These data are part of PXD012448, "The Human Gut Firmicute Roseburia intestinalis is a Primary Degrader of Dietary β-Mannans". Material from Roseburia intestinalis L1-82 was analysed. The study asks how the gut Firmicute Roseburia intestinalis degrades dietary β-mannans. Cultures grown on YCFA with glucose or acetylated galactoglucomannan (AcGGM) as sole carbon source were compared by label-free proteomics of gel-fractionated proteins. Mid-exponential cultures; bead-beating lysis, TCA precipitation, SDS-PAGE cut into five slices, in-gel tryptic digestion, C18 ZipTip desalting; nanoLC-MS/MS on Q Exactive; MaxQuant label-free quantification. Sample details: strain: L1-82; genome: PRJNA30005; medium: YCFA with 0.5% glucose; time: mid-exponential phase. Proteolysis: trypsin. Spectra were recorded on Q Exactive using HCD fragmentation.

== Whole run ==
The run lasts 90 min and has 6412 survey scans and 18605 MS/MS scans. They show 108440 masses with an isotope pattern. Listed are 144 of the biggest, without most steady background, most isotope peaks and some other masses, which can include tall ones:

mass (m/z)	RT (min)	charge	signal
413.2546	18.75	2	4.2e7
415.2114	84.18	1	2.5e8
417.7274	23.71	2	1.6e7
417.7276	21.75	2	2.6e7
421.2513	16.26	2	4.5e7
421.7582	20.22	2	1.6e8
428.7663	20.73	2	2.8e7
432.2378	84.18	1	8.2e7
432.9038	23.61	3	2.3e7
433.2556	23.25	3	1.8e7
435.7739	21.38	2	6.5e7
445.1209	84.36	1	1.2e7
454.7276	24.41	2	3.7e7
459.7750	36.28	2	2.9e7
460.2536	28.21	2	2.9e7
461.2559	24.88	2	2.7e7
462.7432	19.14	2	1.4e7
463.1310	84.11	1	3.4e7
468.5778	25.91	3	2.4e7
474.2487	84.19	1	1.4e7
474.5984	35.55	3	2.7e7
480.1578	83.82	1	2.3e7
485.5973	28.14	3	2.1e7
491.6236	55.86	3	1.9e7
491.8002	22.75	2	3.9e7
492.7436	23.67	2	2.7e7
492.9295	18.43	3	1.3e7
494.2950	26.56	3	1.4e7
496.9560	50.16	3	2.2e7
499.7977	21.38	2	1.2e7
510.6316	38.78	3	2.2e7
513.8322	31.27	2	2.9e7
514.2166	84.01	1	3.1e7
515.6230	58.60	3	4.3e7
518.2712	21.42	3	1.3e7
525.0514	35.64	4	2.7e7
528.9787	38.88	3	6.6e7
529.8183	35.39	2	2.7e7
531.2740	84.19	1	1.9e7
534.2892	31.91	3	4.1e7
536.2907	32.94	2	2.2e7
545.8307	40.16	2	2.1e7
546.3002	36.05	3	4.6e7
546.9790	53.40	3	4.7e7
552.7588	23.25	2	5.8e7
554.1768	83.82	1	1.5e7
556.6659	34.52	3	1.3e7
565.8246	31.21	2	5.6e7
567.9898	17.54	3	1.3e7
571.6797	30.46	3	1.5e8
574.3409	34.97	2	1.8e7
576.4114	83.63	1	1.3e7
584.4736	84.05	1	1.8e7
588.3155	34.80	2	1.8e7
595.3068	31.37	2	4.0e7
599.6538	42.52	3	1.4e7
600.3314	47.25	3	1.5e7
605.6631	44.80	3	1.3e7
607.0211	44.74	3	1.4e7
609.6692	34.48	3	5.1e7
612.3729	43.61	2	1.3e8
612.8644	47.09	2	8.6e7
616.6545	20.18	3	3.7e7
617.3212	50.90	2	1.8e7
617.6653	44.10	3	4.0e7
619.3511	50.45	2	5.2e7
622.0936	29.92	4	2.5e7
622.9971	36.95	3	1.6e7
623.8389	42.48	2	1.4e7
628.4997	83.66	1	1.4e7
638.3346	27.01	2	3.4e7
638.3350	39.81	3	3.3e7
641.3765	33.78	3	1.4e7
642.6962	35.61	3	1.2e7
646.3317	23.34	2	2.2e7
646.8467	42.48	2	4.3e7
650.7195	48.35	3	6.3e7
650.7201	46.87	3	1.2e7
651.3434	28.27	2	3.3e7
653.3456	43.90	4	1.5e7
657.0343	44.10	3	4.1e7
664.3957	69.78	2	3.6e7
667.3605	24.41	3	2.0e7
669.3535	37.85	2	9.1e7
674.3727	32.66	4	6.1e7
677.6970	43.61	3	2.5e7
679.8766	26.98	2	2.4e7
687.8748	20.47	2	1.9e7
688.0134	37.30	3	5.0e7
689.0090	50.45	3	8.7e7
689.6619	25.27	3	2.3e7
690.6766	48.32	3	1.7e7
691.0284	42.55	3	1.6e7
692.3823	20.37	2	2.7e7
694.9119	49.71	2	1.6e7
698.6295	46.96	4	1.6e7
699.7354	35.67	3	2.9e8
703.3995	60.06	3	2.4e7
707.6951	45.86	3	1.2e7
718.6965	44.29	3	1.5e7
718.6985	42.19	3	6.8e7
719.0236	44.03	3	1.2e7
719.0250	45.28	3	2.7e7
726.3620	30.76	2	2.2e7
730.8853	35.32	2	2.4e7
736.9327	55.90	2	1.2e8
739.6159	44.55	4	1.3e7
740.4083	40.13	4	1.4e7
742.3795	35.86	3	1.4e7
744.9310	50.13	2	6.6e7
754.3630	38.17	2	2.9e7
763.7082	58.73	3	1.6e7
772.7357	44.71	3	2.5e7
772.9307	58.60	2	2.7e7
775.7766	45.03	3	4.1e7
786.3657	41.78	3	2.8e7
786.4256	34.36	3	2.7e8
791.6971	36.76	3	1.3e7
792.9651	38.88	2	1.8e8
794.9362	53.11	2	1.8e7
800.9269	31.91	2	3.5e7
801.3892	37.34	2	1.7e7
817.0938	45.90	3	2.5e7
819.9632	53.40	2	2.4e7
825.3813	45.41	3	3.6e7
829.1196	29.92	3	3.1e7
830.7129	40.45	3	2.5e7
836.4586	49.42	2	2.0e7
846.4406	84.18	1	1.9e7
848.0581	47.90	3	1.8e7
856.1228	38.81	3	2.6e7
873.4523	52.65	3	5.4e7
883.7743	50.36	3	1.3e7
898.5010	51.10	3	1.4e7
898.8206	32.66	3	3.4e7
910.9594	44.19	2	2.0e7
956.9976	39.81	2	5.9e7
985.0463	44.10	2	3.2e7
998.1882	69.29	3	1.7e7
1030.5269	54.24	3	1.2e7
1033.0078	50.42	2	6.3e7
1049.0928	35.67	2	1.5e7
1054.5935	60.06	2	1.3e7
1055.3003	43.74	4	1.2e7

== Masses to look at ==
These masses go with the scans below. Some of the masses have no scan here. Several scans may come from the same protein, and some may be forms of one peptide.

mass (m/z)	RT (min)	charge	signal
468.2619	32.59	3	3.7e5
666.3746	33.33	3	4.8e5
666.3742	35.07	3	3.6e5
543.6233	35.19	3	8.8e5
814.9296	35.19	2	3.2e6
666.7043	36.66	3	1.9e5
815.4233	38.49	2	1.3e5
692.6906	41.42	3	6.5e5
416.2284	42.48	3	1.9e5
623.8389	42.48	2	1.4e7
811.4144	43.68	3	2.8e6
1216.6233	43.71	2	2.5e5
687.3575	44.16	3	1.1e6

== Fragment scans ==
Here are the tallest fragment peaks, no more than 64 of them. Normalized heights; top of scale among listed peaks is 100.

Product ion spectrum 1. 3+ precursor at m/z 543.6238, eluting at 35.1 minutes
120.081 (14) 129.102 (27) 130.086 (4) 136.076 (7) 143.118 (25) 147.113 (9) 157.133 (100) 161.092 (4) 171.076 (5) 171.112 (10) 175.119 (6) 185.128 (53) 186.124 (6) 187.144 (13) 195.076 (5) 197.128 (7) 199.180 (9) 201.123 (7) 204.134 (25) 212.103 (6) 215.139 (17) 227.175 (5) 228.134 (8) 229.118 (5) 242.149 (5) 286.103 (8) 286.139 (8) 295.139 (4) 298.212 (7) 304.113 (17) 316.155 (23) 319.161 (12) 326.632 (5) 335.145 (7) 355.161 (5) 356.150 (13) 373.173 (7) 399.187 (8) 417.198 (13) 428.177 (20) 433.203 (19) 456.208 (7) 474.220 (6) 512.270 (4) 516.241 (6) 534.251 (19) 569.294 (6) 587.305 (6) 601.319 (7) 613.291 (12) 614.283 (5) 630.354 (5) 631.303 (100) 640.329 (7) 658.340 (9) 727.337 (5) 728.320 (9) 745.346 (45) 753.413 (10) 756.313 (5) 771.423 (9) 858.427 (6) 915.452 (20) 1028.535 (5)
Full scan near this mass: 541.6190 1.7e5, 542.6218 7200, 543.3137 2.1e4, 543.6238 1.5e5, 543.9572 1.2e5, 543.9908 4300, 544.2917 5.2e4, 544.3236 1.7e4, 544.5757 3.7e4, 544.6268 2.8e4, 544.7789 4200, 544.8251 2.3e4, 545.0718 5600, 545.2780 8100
Best match: AILTSDLGINPTNDGK
Est. probability: 99%
Close rivals: none in contention
From: Ribosome-recycling factor (frr, C7GFX6)
Peaks accounted for:
120.081 (14)(unassigned) 129.102 (27)(y1-H2O) 130.086 (4)(y1-NH3) 136.076 (7)(unassigned) 143.118 (25)(internal LG-CO) 147.113 (9)(y1) 157.133 (100)(a2) 161.092 (4)(unassigned) 171.076 (5)(unassigned) 171.112 (10)(internal LG) 175.119 (6)(unassigned) 185.128 (53)(b2) 186.124 (6)(y2-H2O) 187.144 (13)(internal LT-CO) 195.076 (5)(unassigned) 197.128 (7)(internal LT-H2O) 199.180 (9)(internal IL-CO) 201.123 (7)(internal DL-CO) 204.134 (25)(y2) 212.103 (6)(internal NP) 215.139 (17)(internal LT) 227.175 (5)(internal IL) 228.134 (8)(internal IN) 229.118 (5)(internal DL) 242.149 (5)(unassigned) 286.103 (8)(internal TSD-H2O) 286.139 (8)(internal DLG) 295.139 (4)(unassigned) 298.212 (7)(b3) 304.113 (17)(internal TSD) 316.155 (23)(y6^2) 319.161 (12)(y3) 326.632 (5)(unassigned) 335.145 (7)(unassigned) 355.161 (5)(unassigned) 356.150 (13)(unassigned) 373.173 (7)(y7^2) 399.187 (8)(unassigned) 417.198 (13)(internal LTSD) 428.177 (20)(internal PTND) 433.203 (19)(y4) 456.208 (7)(unassigned) 474.220 (6)(unassigned) 512.270 (4)(unassigned) 516.241 (6)(y5-H2O) 534.251 (19)(y5) 569.294 (6)(unassigned) 587.305 (6)(unassigned) 601.319 (7)(b6) 613.291 (12)(y6-H2O) 614.283 (5)(y6-NH3) 630.354 (5)(unassigned) 631.303 (100)(y6) 640.329 (7)(unassigned) 658.340 (9)(unassigned) 727.337 (5)(y7-H2O) 728.320 (9)(y7-NH3) 745.346 (45)(y7) 753.413 (10)(b8-H2O) 756.313 (5)(unassigned) 771.423 (9)(b8) 858.427 (6)(y8) 915.452 (20)(y9) 1028.535 (5)(y10)

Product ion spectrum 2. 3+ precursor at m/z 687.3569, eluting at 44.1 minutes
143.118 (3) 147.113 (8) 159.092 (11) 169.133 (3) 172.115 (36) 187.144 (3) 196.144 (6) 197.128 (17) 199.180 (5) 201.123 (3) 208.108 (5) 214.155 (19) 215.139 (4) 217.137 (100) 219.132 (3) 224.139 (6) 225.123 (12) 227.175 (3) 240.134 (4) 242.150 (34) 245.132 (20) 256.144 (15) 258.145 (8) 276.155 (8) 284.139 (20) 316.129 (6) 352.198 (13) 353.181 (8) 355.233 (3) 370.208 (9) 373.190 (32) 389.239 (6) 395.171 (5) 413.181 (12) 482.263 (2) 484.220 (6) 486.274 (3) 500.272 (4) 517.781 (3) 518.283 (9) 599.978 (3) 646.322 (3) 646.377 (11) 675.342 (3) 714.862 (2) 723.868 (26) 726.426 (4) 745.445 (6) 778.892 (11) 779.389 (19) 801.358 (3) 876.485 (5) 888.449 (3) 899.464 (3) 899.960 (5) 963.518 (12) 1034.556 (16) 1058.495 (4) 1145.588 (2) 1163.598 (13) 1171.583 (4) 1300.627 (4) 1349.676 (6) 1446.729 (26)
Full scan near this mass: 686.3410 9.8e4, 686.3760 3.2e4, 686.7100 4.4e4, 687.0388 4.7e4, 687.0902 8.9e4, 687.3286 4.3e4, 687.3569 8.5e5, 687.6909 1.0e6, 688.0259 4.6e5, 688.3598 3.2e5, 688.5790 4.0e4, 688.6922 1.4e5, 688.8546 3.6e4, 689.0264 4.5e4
Best match: MIQIQPWEASMVKEIEK
Est. probability: 99%
Close rivals: none in contention
From: Ribosome-recycling factor (frr, C7GFX6)
Peaks accounted for:
143.118 (3)(unassigned) 147.113 (8)(y1) 159.092 (11)(imm(W)) 169.133 (3)(unassigned) 172.115 (36)(unassigned) 187.144 (3)(unassigned) 196.144 (6)(unassigned) 197.128 (17)(unassigned) 199.180 (5)(unassigned) 201.123 (3)(unassigned) 208.108 (5)(unassigned) 214.155 (19)(internal IQ-CO) 215.139 (4)(unassigned) 217.137 (100)(a2) 219.132 (3)(unassigned) 224.139 (6)(unassigned) 225.123 (12)(unassigned) 227.175 (3)(unassigned) 240.134 (4)(unassigned) 242.150 (34)(internal IQ) 245.132 (20)(b2) 256.144 (15)(internal PW-CO) 258.145 (8)(y2-H2O) 276.155 (8)(y2) 284.139 (20)(internal PW) 316.129 (6)(internal WE) 352.198 (13)(unassigned) 353.181 (8)(unassigned) 355.233 (3)(internal IQI) 370.208 (9)(internal QIQ) 373.190 (32)(b3) 389.239 (6)(y3) 395.171 (5)(internal PWE-H2O) 413.181 (12)(internal PWE) 482.263 (2)(y8^2) 484.220 (6)(internal PWEA) 486.274 (3)(b4) 500.272 (4)(y4-H2O) 517.781 (3)(y9^2) 518.283 (9)(y4) 599.978 (3)(unassigned) 646.322 (3)(unassigned) 646.377 (11)(y5) 675.342 (3)(y11^2) 714.862 (2)(y12-H2O^2) 723.868 (26)(y12^2) 726.426 (4)(unassigned) 745.445 (6)(y6) 778.892 (11)(y13-H2O^2) 779.389 (19)(y13-NH3^2) 801.358 (3)(unassigned) 876.485 (5)(y7) 888.449 (3)(unassigned) 899.464 (3)(y15-H2O^2) 899.960 (5)(y15-NH3^2) 963.518 (12)(y8) 1034.556 (16)(y9) 1058.495 (4)(unassigned) 1145.588 (2)(y10-H2O) 1163.598 (13)(y10) 1171.583 (4)(unassigned) 1300.627 (4)(unassigned) 1349.676 (6)(y11) 1446.729 (26)(y12)

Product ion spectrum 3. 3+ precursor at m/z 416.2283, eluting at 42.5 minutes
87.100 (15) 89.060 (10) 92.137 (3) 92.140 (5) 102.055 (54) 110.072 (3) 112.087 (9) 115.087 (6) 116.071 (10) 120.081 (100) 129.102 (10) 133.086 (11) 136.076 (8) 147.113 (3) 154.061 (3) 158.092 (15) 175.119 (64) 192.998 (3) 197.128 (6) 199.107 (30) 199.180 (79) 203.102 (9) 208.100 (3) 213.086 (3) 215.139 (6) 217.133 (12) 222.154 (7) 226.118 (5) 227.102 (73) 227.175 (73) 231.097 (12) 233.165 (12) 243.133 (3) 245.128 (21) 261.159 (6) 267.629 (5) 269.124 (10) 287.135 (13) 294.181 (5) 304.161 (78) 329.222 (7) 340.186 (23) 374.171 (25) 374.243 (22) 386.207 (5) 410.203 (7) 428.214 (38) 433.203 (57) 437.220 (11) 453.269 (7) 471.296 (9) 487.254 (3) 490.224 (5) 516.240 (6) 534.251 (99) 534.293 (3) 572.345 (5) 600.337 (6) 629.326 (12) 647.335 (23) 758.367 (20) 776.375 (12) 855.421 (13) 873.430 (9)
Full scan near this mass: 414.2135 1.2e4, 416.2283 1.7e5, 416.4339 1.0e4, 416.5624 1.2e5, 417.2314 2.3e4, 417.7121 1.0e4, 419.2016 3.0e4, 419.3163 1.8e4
Best match: LLFPELTEER
Est. probability: 99%
Close rivals: none in contention
From: Ribosome-recycling factor (frr, C7GFX6)
Peaks accounted for:
87.100 (15)(unassigned) 89.060 (10)(unassigned) 92.137 (3)(unassigned) 92.140 (5)(unassigned) 102.055 (54)(imm(E)) 110.072 (3)(unassigned) 112.087 (9)(imm(R-NH3)) 115.087 (6)(unassigned) 116.071 (10)(unassigned) 120.081 (100)(imm(F)) 129.102 (10)(unassigned) 133.086 (11)(unassigned) 136.076 (8)(unassigned) 147.113 (3)(unassigned) 154.061 (3)(unassigned) 158.092 (15)(y1-NH3) 175.119 (64)(y1) 192.998 (3)(unassigned) 197.128 (6)(internal LT-H2O) 199.107 (30)(internal PE-CO) 199.180 (79)(a2) 203.102 (9)(internal TE-CO) 208.100 (3)(y3-H2O^2) 213.086 (3)(internal TE-H2O) 215.139 (6)(internal LT) 217.133 (12)(internal FP-CO) 222.154 (7)(unassigned) 226.118 (5)(unassigned) 227.102 (73)(internal PE) 227.175 (73)(b2) 231.097 (12)(internal TE) 233.165 (12)(internal LF-CO) 243.133 (3)(internal EL) 245.128 (21)(internal FP) 261.159 (6)(internal LF) 267.629 (5)(y4^2) 269.124 (10)(unassigned) 287.135 (13)(y2-NH3) 294.181 (5)(unassigned) 304.161 (78)(y2) 329.222 (7)(unassigned) 340.186 (23)(internal PEL) 374.171 (25)(internal FPE) 374.243 (22)(b3) 386.207 (5)(unassigned) 410.203 (7)(unassigned) 428.214 (38)(y7-H2O^2) 433.203 (57)(y3) 437.220 (11)(y7^2) 453.269 (7)(unassigned) 471.296 (9)(b4) 487.254 (3)(internal LFPE) 490.224 (5)(unassigned) 516.240 (6)(y4-H2O) 534.251 (99)(y4) 534.293 (3)(unassigned) 572.345 (5)(a5) 600.337 (6)(b5) 629.326 (12)(y5-H2O) 647.335 (23)(y5) 758.367 (20)(y6-H2O) 776.375 (12)(y6) 855.421 (13)(y7-H2O) 873.430 (9)(y7)

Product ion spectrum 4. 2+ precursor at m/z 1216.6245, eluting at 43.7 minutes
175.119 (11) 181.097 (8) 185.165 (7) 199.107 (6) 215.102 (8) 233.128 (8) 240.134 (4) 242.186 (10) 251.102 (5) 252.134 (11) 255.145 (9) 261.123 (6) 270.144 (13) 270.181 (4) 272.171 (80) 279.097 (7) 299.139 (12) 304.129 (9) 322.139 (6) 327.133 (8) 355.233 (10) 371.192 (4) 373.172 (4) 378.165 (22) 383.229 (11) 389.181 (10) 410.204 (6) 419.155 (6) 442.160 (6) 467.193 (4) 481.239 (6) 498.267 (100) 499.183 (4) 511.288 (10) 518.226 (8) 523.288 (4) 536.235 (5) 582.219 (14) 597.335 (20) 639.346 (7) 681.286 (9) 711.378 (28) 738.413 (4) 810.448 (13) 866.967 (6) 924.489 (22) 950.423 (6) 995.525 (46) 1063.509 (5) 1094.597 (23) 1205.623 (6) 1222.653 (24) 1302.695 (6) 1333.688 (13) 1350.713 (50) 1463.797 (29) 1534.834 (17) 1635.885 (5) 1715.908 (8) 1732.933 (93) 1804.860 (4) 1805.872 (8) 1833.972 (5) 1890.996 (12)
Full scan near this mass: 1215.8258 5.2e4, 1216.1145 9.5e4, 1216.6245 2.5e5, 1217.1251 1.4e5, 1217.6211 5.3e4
Best match: VDYYGTPTAIQQVANVNVPEPR selected as M+1
Est. probability: 99%
Close rivals: none in contention
From: Ribosome-recycling factor (frr, C7GFX6)
Peaks accounted for:
175.119 (11)(y1) 181.097 (8)(internal TP-H2O) 185.165 (7)(unassigned) 199.107 (6)(internal TP) 215.102 (8)(b2) 233.128 (8)(unassigned) 240.134 (4)(unassigned) 242.186 (10)(unassigned) 251.102 (5)(internal DY-CO) 252.134 (11)(internal PTA-H2O) 255.145 (9)(y2-NH3) 261.123 (6)(unassigned) 270.144 (13)(internal PTA) 270.181 (4)(unassigned) 272.171 (80)(y2) 279.097 (7)(internal DY) 299.139 (12)(internal YY-CO) 304.129 (9)(internal YGT-H2O) 322.139 (6)(internal YGT) 327.133 (8)(internal YY) 355.233 (10)(unassigned) 371.192 (4)(internal TPTA) 373.172 (4)(unassigned) 378.165 (22)(b3) 383.229 (11)(internal PTAI) 389.181 (10)(unassigned) 410.204 (6)(unassigned) 419.155 (6)(unassigned) 442.160 (6)(internal DYY) 467.193 (4)(unassigned) 481.239 (6)(y4-NH3) 498.267 (100)(y4) 499.183 (4)(internal DYYG) 511.288 (10)(internal PTAIQ) 518.226 (8)(unassigned) 523.288 (4)(unassigned) 536.235 (5)(unassigned) 582.219 (14)(unassigned) 597.335 (20)(y5) 639.346 (7)(internal PTAIQQ) 681.286 (9)(b6-H2O) 711.378 (28)(y6) 738.413 (4)(unassigned) 810.448 (13)(y7) 866.967 (6)(y16^2) 924.489 (22)(y8) 950.423 (6)(b9-H2O) 995.525 (46)(y9) 1063.509 (5)(b10-H2O) 1094.597 (23)(y10) 1205.623 (6)(y11-NH3) 1222.653 (24)(y11) 1302.695 (6)(unassigned) 1333.688 (13)(y12-NH3) 1350.713 (50)(y12) 1463.797 (29)(y13) 1534.834 (17)(y14) 1635.885 (5)(y15) 1715.908 (8)(y16-NH3) 1732.933 (93)(y16) 1804.860 (4)(unassigned) 1805.872 (8)(unassigned) 1833.972 (5)(y17) 1890.996 (12)(y18)

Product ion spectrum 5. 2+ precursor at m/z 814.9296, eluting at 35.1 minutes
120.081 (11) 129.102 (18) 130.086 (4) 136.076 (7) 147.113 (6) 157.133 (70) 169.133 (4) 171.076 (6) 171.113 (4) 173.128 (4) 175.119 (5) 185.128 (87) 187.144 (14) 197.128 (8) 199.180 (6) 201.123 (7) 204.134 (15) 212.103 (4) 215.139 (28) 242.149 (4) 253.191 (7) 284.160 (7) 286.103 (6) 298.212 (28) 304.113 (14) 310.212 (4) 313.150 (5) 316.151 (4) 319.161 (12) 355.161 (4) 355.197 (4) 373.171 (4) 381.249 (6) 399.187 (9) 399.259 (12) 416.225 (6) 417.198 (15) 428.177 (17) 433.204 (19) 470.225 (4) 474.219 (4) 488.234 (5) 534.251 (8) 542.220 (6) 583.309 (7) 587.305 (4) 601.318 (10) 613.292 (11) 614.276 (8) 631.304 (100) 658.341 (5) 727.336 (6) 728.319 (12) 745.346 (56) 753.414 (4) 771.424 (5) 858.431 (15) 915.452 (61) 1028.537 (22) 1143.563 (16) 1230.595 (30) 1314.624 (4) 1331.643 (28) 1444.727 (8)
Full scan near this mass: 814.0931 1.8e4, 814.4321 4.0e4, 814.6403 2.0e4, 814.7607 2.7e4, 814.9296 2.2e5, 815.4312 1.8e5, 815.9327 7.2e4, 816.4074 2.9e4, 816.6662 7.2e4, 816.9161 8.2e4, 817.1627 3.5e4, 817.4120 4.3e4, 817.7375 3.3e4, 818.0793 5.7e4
Same neutral mass as scan 1, at another charge and at about the same time. Recurring here: that scan's y3, y4, y5, y6, y7, y8, y9 and y10.
Best match: AILTSDLGINPTNDGK
Est. probability: 99%
Close rivals: none in contention
From: Ribosome-recycling factor (frr, C7GFX6)
Peaks accounted for:
120.081 (11)(unassigned) 129.102 (18)(y1-H2O) 130.086 (4)(y1-NH3) 136.076 (7)(unassigned) 147.113 (6)(y1) 157.133 (70)(a2) 169.133 (4)(unassigned) 171.076 (6)(unassigned) 171.113 (4)(internal LG) 173.128 (4)(unassigned) 175.119 (5)(unassigned) 185.128 (87)(b2) 187.144 (14)(internal LT-CO) 197.128 (8)(internal LT-H2O) 199.180 (6)(unassigned) 201.123 (7)(unassigned) 204.134 (15)(y2) 212.103 (4)(internal NP) 215.139 (28)(internal LT) 242.149 (4)(unassigned) 253.191 (7)(unassigned) 284.160 (7)(unassigned) 286.103 (6)(internal TSD-H2O) 298.212 (28)(b3) 304.113 (14)(internal TSD) 310.212 (4)(unassigned) 313.150 (5)(internal NPT) 316.151 (4)(internal SDL) 319.161 (12)(y3) 355.161 (4)(unassigned) 355.197 (4)(unassigned) 373.171 (4)(internal SDLG) 381.249 (6)(b4-H2O) 399.187 (9)(unassigned) 399.259 (12)(b4) 416.225 (6)(unassigned) 417.198 (15)(internal LTSD) 428.177 (17)(internal PTND) 433.204 (19)(y4) 470.225 (4)(unassigned) 474.219 (4)(unassigned) 488.234 (5)(unassigned) 534.251 (8)(y5) 542.220 (6)(unassigned) 583.309 (7)(b6-H2O) 587.305 (4)(unassigned) 601.318 (10)(b6) 613.292 (11)(y6-H2O) 614.276 (8)(y6-NH3) 631.304 (100)(y6) 658.341 (5)(unassigned) 727.336 (6)(y7-H2O) 728.319 (12)(y7-NH3) 745.346 (56)(y7) 753.414 (4)(b8-H2O) 771.424 (5)(b8) 858.431 (15)(y8) 915.452 (61)(y9) 1028.537 (22)(y10) 1143.563 (16)(y11) 1230.595 (30)(y12) 1314.624 (4)(y13-NH3) 1331.643 (28)(y13) 1444.727 (8)(y14)

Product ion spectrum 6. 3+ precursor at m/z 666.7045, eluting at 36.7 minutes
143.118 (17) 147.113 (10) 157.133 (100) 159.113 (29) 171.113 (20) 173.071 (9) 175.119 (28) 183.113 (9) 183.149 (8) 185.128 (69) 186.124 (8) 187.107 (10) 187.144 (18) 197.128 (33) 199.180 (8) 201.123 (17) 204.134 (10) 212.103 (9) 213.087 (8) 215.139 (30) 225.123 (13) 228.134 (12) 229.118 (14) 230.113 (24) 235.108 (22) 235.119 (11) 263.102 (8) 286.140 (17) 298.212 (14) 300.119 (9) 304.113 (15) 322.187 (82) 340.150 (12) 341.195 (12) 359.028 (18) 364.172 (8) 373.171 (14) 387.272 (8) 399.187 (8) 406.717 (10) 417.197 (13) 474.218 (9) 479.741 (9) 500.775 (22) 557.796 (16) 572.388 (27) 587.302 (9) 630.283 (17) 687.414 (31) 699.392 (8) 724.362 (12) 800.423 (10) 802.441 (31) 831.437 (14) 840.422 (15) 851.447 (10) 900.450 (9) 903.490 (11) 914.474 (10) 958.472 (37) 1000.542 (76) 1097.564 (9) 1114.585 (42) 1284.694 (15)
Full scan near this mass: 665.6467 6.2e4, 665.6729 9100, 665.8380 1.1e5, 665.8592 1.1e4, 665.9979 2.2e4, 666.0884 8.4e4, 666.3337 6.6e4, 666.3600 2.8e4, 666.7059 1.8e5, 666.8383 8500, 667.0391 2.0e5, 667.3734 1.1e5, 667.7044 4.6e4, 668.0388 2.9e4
Compared with scan 1, this peptide measures about 369.24 Da heavier. Recurring here: scan 1's b2 and b3. Shifted by that mass, divided by the ion's charge: scan 1's y4 to 802.441 (y7 here), y5 to 903.490 (y8 here), y6 to 1000.542 (y9 here), y6^2 to 500.775 (y9^2 here), y7 to 1114.585 (y10 here).
Best match: AILTSDLGINPTN[Deamidated]DGKVIR
Est. probability: 99%
Close rivals: none in contention
From: Ribosome-recycling factor (frr, C7GFX6)
Peaks accounted for:
143.118 (17)(internal LG-CO) 147.113 (10)(unassigned) 157.133 (100)(a2) 159.113 (29)(unassigned) 171.113 (20)(internal LG) 173.071 (9)(unassigned) 175.119 (28)(y1) 183.113 (9)(unassigned) 183.149 (8)(unassigned) 185.128 (69)(b2) 186.124 (8)(internal GK) 187.107 (10)(unassigned) 187.144 (18)(internal LT-CO) 197.128 (33)(internal LT-H2O) 199.180 (8)(unassigned) 201.123 (17)(internal DL-CO) 204.134 (10)(unassigned) 212.103 (9)(internal NP) 213.087 (8)(unassigned) 215.139 (30)(internal LT) 225.123 (13)(unassigned) 228.134 (12)(internal IN) 229.118 (14)(internal DL) 230.113 (24)(unassigned) 235.108 (22)(unassigned) 235.119 (11)(unassigned) 263.102 (8)(unassigned) 286.140 (17)(internal DLG) 298.212 (14)(b3) 300.119 (9)(unassigned) 304.113 (15)(internal TSD) 322.187 (82)(unassigned) 340.150 (12)(unassigned) 341.195 (12)(unassigned) 359.028 (18)(unassigned) 364.172 (8)(unassigned) 373.171 (14)(internal SDLG) 387.272 (8)(y3) 399.187 (8)(unassigned) 406.717 (10)(unassigned) 417.197 (13)(internal LTSD) 474.218 (9)(unassigned) 479.741 (9)(unassigned) 500.775 (22)(y9^2) 557.796 (16)(y10^2) 572.388 (27)(y5) 587.302 (9)(unassigned) 630.283 (17)(unassigned) 687.414 (31)(y6) 699.392 (8)(y13^2) 724.362 (12)(unassigned) 800.423 (10)(y15^2) 802.441 (31)(y7) 831.437 (14)(unassigned) 840.422 (15)(unassigned) 851.447 (10)(unassigned) 900.450 (9)(unassigned) 903.490 (11)(y8) 914.474 (10)(unassigned) 958.472 (37)(unassigned) 1000.542 (76)(y9) 1097.564 (9)(y10-NH3) 1114.585 (42)(y10) 1284.694 (15)(y12)

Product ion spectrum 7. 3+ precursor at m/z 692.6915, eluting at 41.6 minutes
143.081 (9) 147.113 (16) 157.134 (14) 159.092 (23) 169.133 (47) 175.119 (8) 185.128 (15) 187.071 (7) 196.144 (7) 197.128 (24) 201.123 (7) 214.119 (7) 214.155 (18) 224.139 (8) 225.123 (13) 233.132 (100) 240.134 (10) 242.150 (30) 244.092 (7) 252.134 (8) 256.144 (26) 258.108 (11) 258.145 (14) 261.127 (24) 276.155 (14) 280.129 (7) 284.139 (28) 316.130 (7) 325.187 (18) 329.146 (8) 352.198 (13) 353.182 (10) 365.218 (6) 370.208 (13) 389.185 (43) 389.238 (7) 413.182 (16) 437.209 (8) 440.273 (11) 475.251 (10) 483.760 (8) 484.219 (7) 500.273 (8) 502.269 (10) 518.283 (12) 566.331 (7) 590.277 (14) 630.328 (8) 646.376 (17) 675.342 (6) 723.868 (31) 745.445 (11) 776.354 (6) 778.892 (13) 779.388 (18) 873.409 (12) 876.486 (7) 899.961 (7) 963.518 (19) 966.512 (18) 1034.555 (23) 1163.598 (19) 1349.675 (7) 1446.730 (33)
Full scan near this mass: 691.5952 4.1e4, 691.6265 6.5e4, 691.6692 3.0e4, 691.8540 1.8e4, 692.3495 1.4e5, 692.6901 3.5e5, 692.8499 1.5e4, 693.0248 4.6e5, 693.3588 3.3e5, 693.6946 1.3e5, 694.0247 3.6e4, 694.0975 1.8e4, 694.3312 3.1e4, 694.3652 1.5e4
Against scan 2, this peptide measures about 16.00 Da heavier. Shared peaks include scan 2's y7, y8, y9, y10, y11, y11^2, y12 and y12^2. Shifted by that mass: that scan's b3 to 389.185, b4 to 502.269.
Best match: M[Oxidation]IQIQPWEASMVKEIEK
Est. probability: 99%
Close rivals: none in contention
From: Ribosome-recycling factor (frr, C7GFX6)
Peaks accounted for:
143.081 (9)(unassigned) 147.113 (16)(y1) 157.134 (14)(unassigned) 159.092 (23)(imm(W)) 169.133 (47)(unassigned) 175.119 (8)(unassigned) 185.128 (15)(unassigned) 187.071 (7)(unassigned) 196.144 (7)(unassigned) 197.128 (24)(b2-CH4SO) 201.123 (7)(unassigned) 214.119 (7)(unassigned) 214.155 (18)(internal IQ-CO) 224.139 (8)(unassigned) 225.123 (13)(unassigned) 233.132 (100)(a2) 240.134 (10)(unassigned) 242.150 (30)(internal IQ) 244.092 (7)(unassigned) 252.134 (8)(unassigned) 256.144 (26)(internal PW-CO) 258.108 (11)(unassigned) 258.145 (14)(y2-H2O) 261.127 (24)(b2) 276.155 (14)(y2) 280.129 (7)(unassigned) 284.139 (28)(internal PW) 316.130 (7)(internal WE) 325.187 (18)(b3-CH4SO) 329.146 (8)(unassigned) 352.198 (13)(unassigned) 353.182 (10)(unassigned) 365.218 (6)(unassigned) 370.208 (13)(internal QIQ) 389.185 (43)(b3) 389.238 (7)(y3) 413.182 (16)(internal PWE) 437.209 (8)(unassigned) 440.273 (11)(unassigned) 475.251 (10)(unassigned) 483.760 (8)(unassigned) 484.219 (7)(internal PWEA) 500.273 (8)(y4-H2O) 502.269 (10)(b4) 518.283 (12)(y4) 566.331 (7)(b5-CH4SO) 590.277 (14)(unassigned) 630.328 (8)(b5) 646.376 (17)(y5) 675.342 (6)(y11^2) 723.868 (31)(y12^2) 745.445 (11)(y6) 776.354 (6)(unassigned) 778.892 (13)(y13-H2O^2) 779.388 (18)(y13-NH3^2) 873.409 (12)(unassigned) 876.486 (7)(y7) 899.961 (7)(y15-NH3^2) 963.518 (19)(y8) 966.512 (18)(unassigned) 1034.555 (23)(y9) 1163.598 (19)(y10) 1349.675 (7)(y11) 1446.730 (33)(y12)

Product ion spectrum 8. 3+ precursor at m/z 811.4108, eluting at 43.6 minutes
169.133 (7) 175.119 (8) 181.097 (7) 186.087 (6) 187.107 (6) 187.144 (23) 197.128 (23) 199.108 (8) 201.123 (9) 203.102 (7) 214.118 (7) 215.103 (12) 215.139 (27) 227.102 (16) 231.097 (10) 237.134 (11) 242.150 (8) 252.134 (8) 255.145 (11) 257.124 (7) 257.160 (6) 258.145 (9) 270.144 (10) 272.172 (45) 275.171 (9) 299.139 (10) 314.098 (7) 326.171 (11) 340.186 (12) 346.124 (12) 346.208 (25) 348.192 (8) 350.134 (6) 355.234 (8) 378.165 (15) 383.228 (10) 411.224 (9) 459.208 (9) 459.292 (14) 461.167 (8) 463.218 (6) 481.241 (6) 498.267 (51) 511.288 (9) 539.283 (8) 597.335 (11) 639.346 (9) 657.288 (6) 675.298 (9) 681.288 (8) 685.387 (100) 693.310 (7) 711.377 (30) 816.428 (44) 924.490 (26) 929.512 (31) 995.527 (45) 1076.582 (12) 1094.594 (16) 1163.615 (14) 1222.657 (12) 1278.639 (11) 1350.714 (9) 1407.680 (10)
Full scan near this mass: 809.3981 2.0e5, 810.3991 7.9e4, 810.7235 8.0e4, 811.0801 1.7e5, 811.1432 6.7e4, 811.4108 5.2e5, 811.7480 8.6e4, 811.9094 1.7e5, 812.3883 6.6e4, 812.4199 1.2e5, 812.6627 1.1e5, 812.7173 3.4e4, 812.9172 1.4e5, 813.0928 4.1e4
Best match: VDYYGTPTAIQQVANVNVPEPR selected as M+1
Est. probability: 85%
Close rivals: VDYYGTPTAIQ[Deamidated]QVANVNVPEPR (prob. 10%)
From: Ribosome-recycling factor (frr, C7GFX6)
Fragments explained for the leading candidate:
169.133 (7)(unassigned) 175.119 (8)(y1) 181.097 (7)(unassigned) 186.087 (6)(unassigned) 187.107 (6)(a2) 187.144 (23)(unassigned) 197.128 (23)(unassigned) 199.108 (8)(unassigned) 201.123 (9)(unassigned) 203.102 (7)(unassigned) 214.118 (7)(unassigned) 215.103 (12)(b2) 215.139 (27)(unassigned) 227.102 (16)(unassigned) 231.097 (10)(unassigned) 237.134 (11)(unassigned) 242.150 (8)(unassigned) 252.134 (8)(internal PTA-H2O) 255.145 (11)(y2-NH3) 257.124 (7)(unassigned) 257.160 (6)(unassigned) 258.145 (9)(unassigned) 270.144 (10)(internal PTA) 272.172 (45)(y2) 275.171 (9)(unassigned) 299.139 (10)(unassigned) 314.098 (7)(unassigned) 326.171 (11)(internal VPE) 340.186 (12)(unassigned) 346.124 (12)(unassigned) 346.208 (25)(unassigned) 348.192 (8)(unassigned) 350.134 (6)(unassigned) 355.234 (8)(unassigned) 378.165 (15)(b3) 383.228 (10)(internal PTAI) 411.224 (9)(unassigned) 459.208 (9)(unassigned) 459.292 (14)(unassigned) 461.167 (8)(unassigned) 463.218 (6)(unassigned) 481.241 (6)(y4-NH3) 498.267 (51)(y4) 511.288 (9)(internal PTAIQ) 539.283 (8)(y10-NH3^2) 597.335 (11)(y5) 639.346 (9)(internal PTAIQQ) 657.288 (6)(unassigned) 675.298 (9)(unassigned) 681.288 (8)(b6-H2O) 685.387 (100)(unassigned) 693.310 (7)(unassigned) 711.377 (30)(y6) 816.428 (44)(unassigned) 924.490 (26)(y8) 929.512 (31)(unassigned) 995.527 (45)(y9) 1076.582 (12)(y10-H2O) 1094.594 (16)(y10) 1163.615 (14)(unassigned) 1222.657 (12)(y11) 1278.639 (11)(unassigned) 1350.714 (9)(y12) 1407.680 (10)(unassigned)

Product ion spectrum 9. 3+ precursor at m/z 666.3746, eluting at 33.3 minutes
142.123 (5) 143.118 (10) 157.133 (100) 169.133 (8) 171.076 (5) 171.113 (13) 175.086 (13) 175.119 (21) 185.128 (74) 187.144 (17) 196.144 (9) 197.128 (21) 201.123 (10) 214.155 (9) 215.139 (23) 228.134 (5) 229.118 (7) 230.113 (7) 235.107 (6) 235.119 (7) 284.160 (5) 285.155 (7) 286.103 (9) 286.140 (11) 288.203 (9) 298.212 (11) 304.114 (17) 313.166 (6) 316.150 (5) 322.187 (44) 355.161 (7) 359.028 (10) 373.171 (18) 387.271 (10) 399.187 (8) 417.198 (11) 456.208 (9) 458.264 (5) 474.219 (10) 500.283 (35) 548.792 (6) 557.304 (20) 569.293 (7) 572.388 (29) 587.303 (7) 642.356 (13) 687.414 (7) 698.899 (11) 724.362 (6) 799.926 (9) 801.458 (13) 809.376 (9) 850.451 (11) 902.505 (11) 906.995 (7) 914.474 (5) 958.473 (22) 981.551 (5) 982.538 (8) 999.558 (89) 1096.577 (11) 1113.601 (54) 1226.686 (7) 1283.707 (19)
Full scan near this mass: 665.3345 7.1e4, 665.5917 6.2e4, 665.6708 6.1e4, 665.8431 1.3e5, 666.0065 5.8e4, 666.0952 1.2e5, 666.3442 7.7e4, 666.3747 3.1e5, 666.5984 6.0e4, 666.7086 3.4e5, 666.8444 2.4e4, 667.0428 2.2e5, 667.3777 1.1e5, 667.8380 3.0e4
Against scan 6, this peptide measures about 0.99 Da lighter. Shared peaks include scan 6's b2, b3, y1, y3, y5 and y6. Shifted by that mass, divided by the ion's charge: that scan's y7 to 801.458, y8 to 902.505, y9 to 999.558, y9^2 to 500.283, y10 to 1113.601.
Best match: AILTSDLGINPTNDGKVIR
Est. probability: 99%
Close rivals: none in contention
From: Ribosome-recycling factor (frr, C7GFX6)
Peaks accounted for:
142.123 (5)(unassigned) 143.118 (10)(internal LG-CO) 157.133 (100)(a2) 169.133 (8)(unassigned) 171.076 (5)(unassigned) 171.113 (13)(internal LG) 175.086 (13)(unassigned) 175.119 (21)(y1) 185.128 (74)(b2) 187.144 (17)(internal LT-CO) 196.144 (9)(unassigned) 197.128 (21)(internal LT-H2O) 201.123 (10)(internal DL-CO) 214.155 (9)(unassigned) 215.139 (23)(internal LT) 228.134 (5)(internal IN) 229.118 (7)(internal DL) 230.113 (7)(unassigned) 235.107 (6)(unassigned) 235.119 (7)(unassigned) 284.160 (5)(unassigned) 285.155 (7)(internal GIN) 286.103 (9)(internal TSD-H2O) 286.140 (11)(internal DLG) 288.203 (9)(y2) 298.212 (11)(b3) 304.114 (17)(internal TSD) 313.166 (6)(unassigned) 316.150 (5)(internal SDL) 322.187 (44)(unassigned) 355.161 (7)(unassigned) 359.028 (10)(unassigned) 373.171 (18)(internal SDLG) 387.271 (10)(y3) 399.187 (8)(unassigned) 417.198 (11)(internal LTSD) 456.208 (9)(unassigned) 458.264 (5)(unassigned) 474.219 (10)(unassigned) 500.283 (35)(y9^2) 548.792 (6)(y10-NH3^2) 557.304 (20)(y10^2) 569.293 (7)(unassigned) 572.388 (29)(y5) 587.303 (7)(unassigned) 642.356 (13)(y12^2) 687.414 (7)(y6) 698.899 (11)(y13^2) 724.362 (6)(unassigned) 799.926 (9)(y15^2) 801.458 (13)(y7) 809.376 (9)(unassigned) 850.451 (11)(y16^2) 902.505 (11)(y8) 906.995 (7)(y17^2) 914.474 (5)(unassigned) 958.473 (22)(unassigned) 981.551 (5)(y9-H2O) 982.538 (8)(y9-NH3) 999.558 (89)(y9) 1096.577 (11)(y10-NH3) 1113.601 (54)(y10) 1226.686 (7)(y11) 1283.707 (19)(y12)

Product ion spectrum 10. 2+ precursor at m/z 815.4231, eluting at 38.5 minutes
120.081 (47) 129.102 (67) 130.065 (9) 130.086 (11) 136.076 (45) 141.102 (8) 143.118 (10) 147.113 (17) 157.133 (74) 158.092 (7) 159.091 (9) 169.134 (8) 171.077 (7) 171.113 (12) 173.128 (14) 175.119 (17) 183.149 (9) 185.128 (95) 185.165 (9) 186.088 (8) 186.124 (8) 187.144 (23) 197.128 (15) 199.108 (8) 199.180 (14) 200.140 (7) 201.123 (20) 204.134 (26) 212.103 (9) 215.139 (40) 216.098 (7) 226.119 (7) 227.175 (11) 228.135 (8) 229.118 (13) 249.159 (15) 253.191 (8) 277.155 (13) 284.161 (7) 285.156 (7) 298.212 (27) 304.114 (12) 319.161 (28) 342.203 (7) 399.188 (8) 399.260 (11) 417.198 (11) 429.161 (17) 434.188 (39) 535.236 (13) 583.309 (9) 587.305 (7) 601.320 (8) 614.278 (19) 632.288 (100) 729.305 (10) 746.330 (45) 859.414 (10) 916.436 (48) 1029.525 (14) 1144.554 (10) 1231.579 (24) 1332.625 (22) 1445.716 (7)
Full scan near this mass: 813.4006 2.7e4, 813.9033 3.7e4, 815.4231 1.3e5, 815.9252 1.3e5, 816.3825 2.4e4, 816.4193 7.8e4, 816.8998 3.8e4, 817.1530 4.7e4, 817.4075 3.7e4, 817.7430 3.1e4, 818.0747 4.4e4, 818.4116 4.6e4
Compared with scan 1, the neutral mass is about 0.98 Da heavier. Recurring here: scan 1's b2, b3, b6, y1, y2 and y3. Shifted by that mass: that scan's y4 to 434.188, y5 to 535.236, y6 to 632.288, y7 to 746.330, y8 to 859.414.
Best match: AILTSDLGINPTN[Deamidated]DGK
Est. probability: 99%
Close rivals: none in contention
From: Ribosome-recycling factor (frr, C7GFX6)
Peaks accounted for:
120.081 (47)(unassigned) 129.102 (67)(y1-H2O) 130.065 (9)(unassigned) 130.086 (11)(y1-NH3) 136.076 (45)(unassigned) 141.102 (8)(unassigned) 143.118 (10)(internal LG-CO) 147.113 (17)(y1) 157.133 (74)(a2) 158.092 (7)(unassigned) 159.091 (9)(unassigned) 169.134 (8)(unassigned) 171.077 (7)(unassigned) 171.113 (12)(internal LG) 173.128 (14)(unassigned) 175.119 (17)(unassigned) 183.149 (9)(unassigned) 185.128 (95)(b2) 185.165 (9)(unassigned) 186.088 (8)(unassigned) 186.124 (8)(y2-H2O) 187.144 (23)(internal LT-CO) 197.128 (15)(internal LT-H2O) 199.108 (8)(internal PT) 199.180 (14)(internal IL-CO) 200.140 (7)(internal IN-CO) 201.123 (20)(internal DL-CO) 204.134 (26)(y2) 212.103 (9)(internal NP) 215.139 (40)(internal LT) 216.098 (7)(unassigned) 226.119 (7)(unassigned) 227.175 (11)(internal IL) 228.135 (8)(internal IN) 229.118 (13)(internal DL) 249.159 (15)(unassigned) 253.191 (8)(unassigned) 277.155 (13)(unassigned) 284.161 (7)(unassigned) 285.156 (7)(internal GIN) 298.212 (27)(b3) 304.114 (12)(internal TSD) 319.161 (28)(y3) 342.203 (7)(unassigned) 399.188 (8)(unassigned) 399.260 (11)(b4) 417.198 (11)(internal LTSD) 429.161 (17)(internal PTN[Deamidated]D) 434.188 (39)(y4) 535.236 (13)(y5) 583.309 (9)(b6-H2O) 587.305 (7)(unassigned) 601.320 (8)(b6) 614.278 (19)(y6-H2O) 632.288 (100)(y6) 729.305 (10)(y7-NH3) 746.330 (45)(y7) 859.414 (10)(y8) 916.436 (48)(y9) 1029.525 (14)(y10) 1144.554 (10)(y11) 1231.579 (24)(y12) 1332.625 (22)(y13) 1445.716 (7)(y14)

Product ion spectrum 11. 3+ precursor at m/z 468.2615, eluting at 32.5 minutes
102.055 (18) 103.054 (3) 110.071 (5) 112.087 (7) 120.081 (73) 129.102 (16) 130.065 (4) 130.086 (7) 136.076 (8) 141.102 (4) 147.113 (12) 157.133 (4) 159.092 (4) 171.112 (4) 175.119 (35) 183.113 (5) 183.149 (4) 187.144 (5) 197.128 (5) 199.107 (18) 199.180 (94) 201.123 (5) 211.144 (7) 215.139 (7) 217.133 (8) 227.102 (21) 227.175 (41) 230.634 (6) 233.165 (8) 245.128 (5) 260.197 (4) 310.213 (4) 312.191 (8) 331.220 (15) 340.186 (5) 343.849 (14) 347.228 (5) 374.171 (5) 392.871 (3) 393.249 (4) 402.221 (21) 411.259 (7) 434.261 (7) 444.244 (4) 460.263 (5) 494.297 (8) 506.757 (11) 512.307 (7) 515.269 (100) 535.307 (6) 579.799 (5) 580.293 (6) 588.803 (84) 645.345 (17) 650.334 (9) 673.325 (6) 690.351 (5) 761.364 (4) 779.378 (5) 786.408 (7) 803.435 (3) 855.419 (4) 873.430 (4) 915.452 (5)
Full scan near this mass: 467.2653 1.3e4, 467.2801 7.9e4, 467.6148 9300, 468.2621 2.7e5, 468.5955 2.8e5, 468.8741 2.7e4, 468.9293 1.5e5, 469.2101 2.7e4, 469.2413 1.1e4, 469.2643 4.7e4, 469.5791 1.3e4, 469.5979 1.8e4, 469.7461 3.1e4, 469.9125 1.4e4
Compared with scan 3, the neutral mass is about 156.10 Da heavier. Recurring here: scan 3's b2 and y1. Moved by the same mass, divided by the ion's charge: that scan's y2 to 460.263 (y3 here), y4 to 690.351 (y5 here), y5 to 803.435 (y6 here), y7^2 to 515.269 (y8^2 here).
Best match: LLFPELTEERR
Est. probability: 99%
Close rivals: none in contention
From: Ribosome-recycling factor (frr, C7GFX6)
Peaks accounted for:
102.055 (18)(imm(E)) 103.054 (3)(unassigned) 110.071 (5)(unassigned) 112.087 (7)(imm(R-NH3)) 120.081 (73)(imm(F)) 129.102 (16)(unassigned) 130.065 (4)(unassigned) 130.086 (7)(unassigned) 136.076 (8)(unassigned) 141.102 (4)(unassigned) 147.113 (12)(unassigned) 157.133 (4)(unassigned) 159.092 (4)(unassigned) 171.112 (4)(unassigned) 175.119 (35)(y1) 183.113 (5)(unassigned) 183.149 (4)(unassigned) 187.144 (5)(internal LT-CO) 197.128 (5)(internal LT-H2O) 199.107 (18)(internal PE-CO) 199.180 (94)(a2) 201.123 (5)(unassigned) 211.144 (7)(unassigned) 215.139 (7)(internal LT) 217.133 (8)(internal FP-CO) 227.102 (21)(internal PE) 227.175 (41)(b2) 230.634 (6)(y3^2) 233.165 (8)(unassigned) 245.128 (5)(internal FP) 260.197 (4)(unassigned) 310.213 (4)(unassigned) 312.191 (8)(unassigned) 331.220 (15)(y2) 340.186 (5)(internal PEL) 343.849 (14)(y8^3) 347.228 (5)(unassigned) 374.171 (5)(internal FPE) 392.871 (3)(y9^3) 393.249 (4)(unassigned) 402.221 (21)(y6^2) 411.259 (7)(unassigned) 434.261 (7)(unassigned) 444.244 (4)(unassigned) 460.263 (5)(y3) 494.297 (8)(unassigned) 506.757 (11)(y8-NH3^2) 512.307 (7)(unassigned) 515.269 (100)(y8^2) 535.307 (6)(unassigned) 579.799 (5)(y9-H2O^2) 580.293 (6)(y9-NH3^2) 588.803 (84)(y9^2) 645.345 (17)(y10^2) 650.334 (9)(unassigned) 673.325 (6)(y5-NH3) 690.351 (5)(y5) 761.364 (4)(unassigned) 779.378 (5)(unassigned) 786.408 (7)(y6-NH3) 803.435 (3)(y6) 855.419 (4)(unassigned) 873.430 (4)(unassigned) 915.452 (5)(y7-NH3)

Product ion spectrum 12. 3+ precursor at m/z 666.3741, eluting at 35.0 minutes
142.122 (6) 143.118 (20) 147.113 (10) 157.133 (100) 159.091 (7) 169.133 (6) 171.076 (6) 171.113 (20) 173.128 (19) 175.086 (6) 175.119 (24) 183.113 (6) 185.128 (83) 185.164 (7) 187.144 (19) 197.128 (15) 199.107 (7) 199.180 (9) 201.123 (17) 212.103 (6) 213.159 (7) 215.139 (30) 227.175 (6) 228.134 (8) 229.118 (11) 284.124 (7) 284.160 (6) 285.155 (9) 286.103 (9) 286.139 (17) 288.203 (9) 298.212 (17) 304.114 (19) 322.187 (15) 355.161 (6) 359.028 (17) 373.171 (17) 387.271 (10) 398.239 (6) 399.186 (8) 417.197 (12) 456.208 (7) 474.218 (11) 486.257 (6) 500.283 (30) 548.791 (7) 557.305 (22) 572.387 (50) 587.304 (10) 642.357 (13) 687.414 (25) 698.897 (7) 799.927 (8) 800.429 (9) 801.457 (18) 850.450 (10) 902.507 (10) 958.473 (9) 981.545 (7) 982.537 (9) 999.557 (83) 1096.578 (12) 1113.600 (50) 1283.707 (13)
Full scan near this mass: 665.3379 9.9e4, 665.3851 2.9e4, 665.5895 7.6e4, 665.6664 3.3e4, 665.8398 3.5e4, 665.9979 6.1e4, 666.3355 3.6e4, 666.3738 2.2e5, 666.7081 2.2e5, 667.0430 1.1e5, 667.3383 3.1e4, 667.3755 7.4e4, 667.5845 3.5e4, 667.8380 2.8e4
The same precursor as scan 9, but 2 min later. Shared peaks include that scan's y9^2, y10, y10^2, y12, y12^2, y13^2, y15^2 and y16^2.
Best match: AILTSDLGINPTNDGKVIR
Est. probability: 99%
Close rivals: none in contention
From: Ribosome-recycling factor (frr, C7GFX6)
Peaks accounted for:
142.122 (6)(unassigned) 143.118 (20)(internal LG-CO) 147.113 (10)(unassigned) 157.133 (100)(a2) 159.091 (7)(unassigned) 169.133 (6)(unassigned) 171.076 (6)(unassigned) 171.113 (20)(internal LG) 173.128 (19)(unassigned) 175.086 (6)(unassigned) 175.119 (24)(y1) 183.113 (6)(unassigned) 185.128 (83)(b2) 185.164 (7)(internal VI-CO) 187.144 (19)(internal LT-CO) 197.128 (15)(internal LT-H2O) 199.107 (7)(internal PT) 199.180 (9)(internal IL-CO) 201.123 (17)(internal DL-CO) 212.103 (6)(internal NP) 213.159 (7)(internal VI) 215.139 (30)(internal LT) 227.175 (6)(internal IL) 228.134 (8)(internal IN) 229.118 (11)(internal DL) 284.124 (7)(unassigned) 284.160 (6)(unassigned) 285.155 (9)(internal GIN) 286.103 (9)(internal TSD-H2O) 286.139 (17)(internal DLG) 288.203 (9)(y2) 298.212 (17)(b3) 304.114 (19)(internal TSD) 322.187 (15)(unassigned) 355.161 (6)(unassigned) 359.028 (17)(unassigned) 373.171 (17)(internal SDLG) 387.271 (10)(y3) 398.239 (6)(internal LGIN) 399.186 (8)(unassigned) 417.197 (12)(internal LTSD) 456.208 (7)(unassigned) 474.218 (11)(unassigned) 486.257 (6)(unassigned) 500.283 (30)(y9^2) 548.791 (7)(y10-NH3^2) 557.305 (22)(y10^2) 572.387 (50)(y5) 587.304 (10)(unassigned) 642.357 (13)(y12^2) 687.414 (25)(y6) 698.897 (7)(y13^2) 799.927 (8)(y15^2) 800.429 (9)(y15^2+i) 801.457 (18)(y7) 850.450 (10)(y16^2) 902.507 (10)(y8) 958.473 (9)(unassigned) 981.545 (7)(y9-H2O) 982.537 (9)(y9-NH3) 999.557 (83)(y9) 1096.578 (12)(y10-NH3) 1113.600 (50)(y10) 1283.707 (13)(y12)

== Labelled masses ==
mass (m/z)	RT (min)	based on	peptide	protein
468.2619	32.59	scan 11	LLFPELTEERR	frr
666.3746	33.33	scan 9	AILTSDLGINPTNDGKVIR	frr
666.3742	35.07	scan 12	AILTSDLGINPTNDGKVIR	frr
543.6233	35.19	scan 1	AILTSDLGINPTNDGK	frr
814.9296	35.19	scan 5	AILTSDLGINPTNDGK	frr
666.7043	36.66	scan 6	AILTSDLGINPTN[Deamidated]DGKVIR	frr
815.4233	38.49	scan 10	AILTSDLGINPTN[Deamidated]DGK	frr
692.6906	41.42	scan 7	M[Oxidation]IQIQPWEASMVKEIEK	frr
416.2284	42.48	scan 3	LLFPELTEER	frr
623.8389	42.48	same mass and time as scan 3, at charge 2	LLFPELTEER	frr
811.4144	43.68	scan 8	VDYYGTPTAIQQVANVNVPEPR selected as M+1	frr
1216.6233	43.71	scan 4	VDYYGTPTAIQQVANVNVPEPR selected as M+1	frr
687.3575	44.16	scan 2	MIQIQPWEASMVKEIEK	frr

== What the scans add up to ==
- Scans 1, 2, 3, 4, 5, 6, 7, 8, 9, 10, 11 and 12: 6 peptides of Ribosome-recycling factor (frr, C7GFX6). These scans cover residues 41-109 of its 184 residues.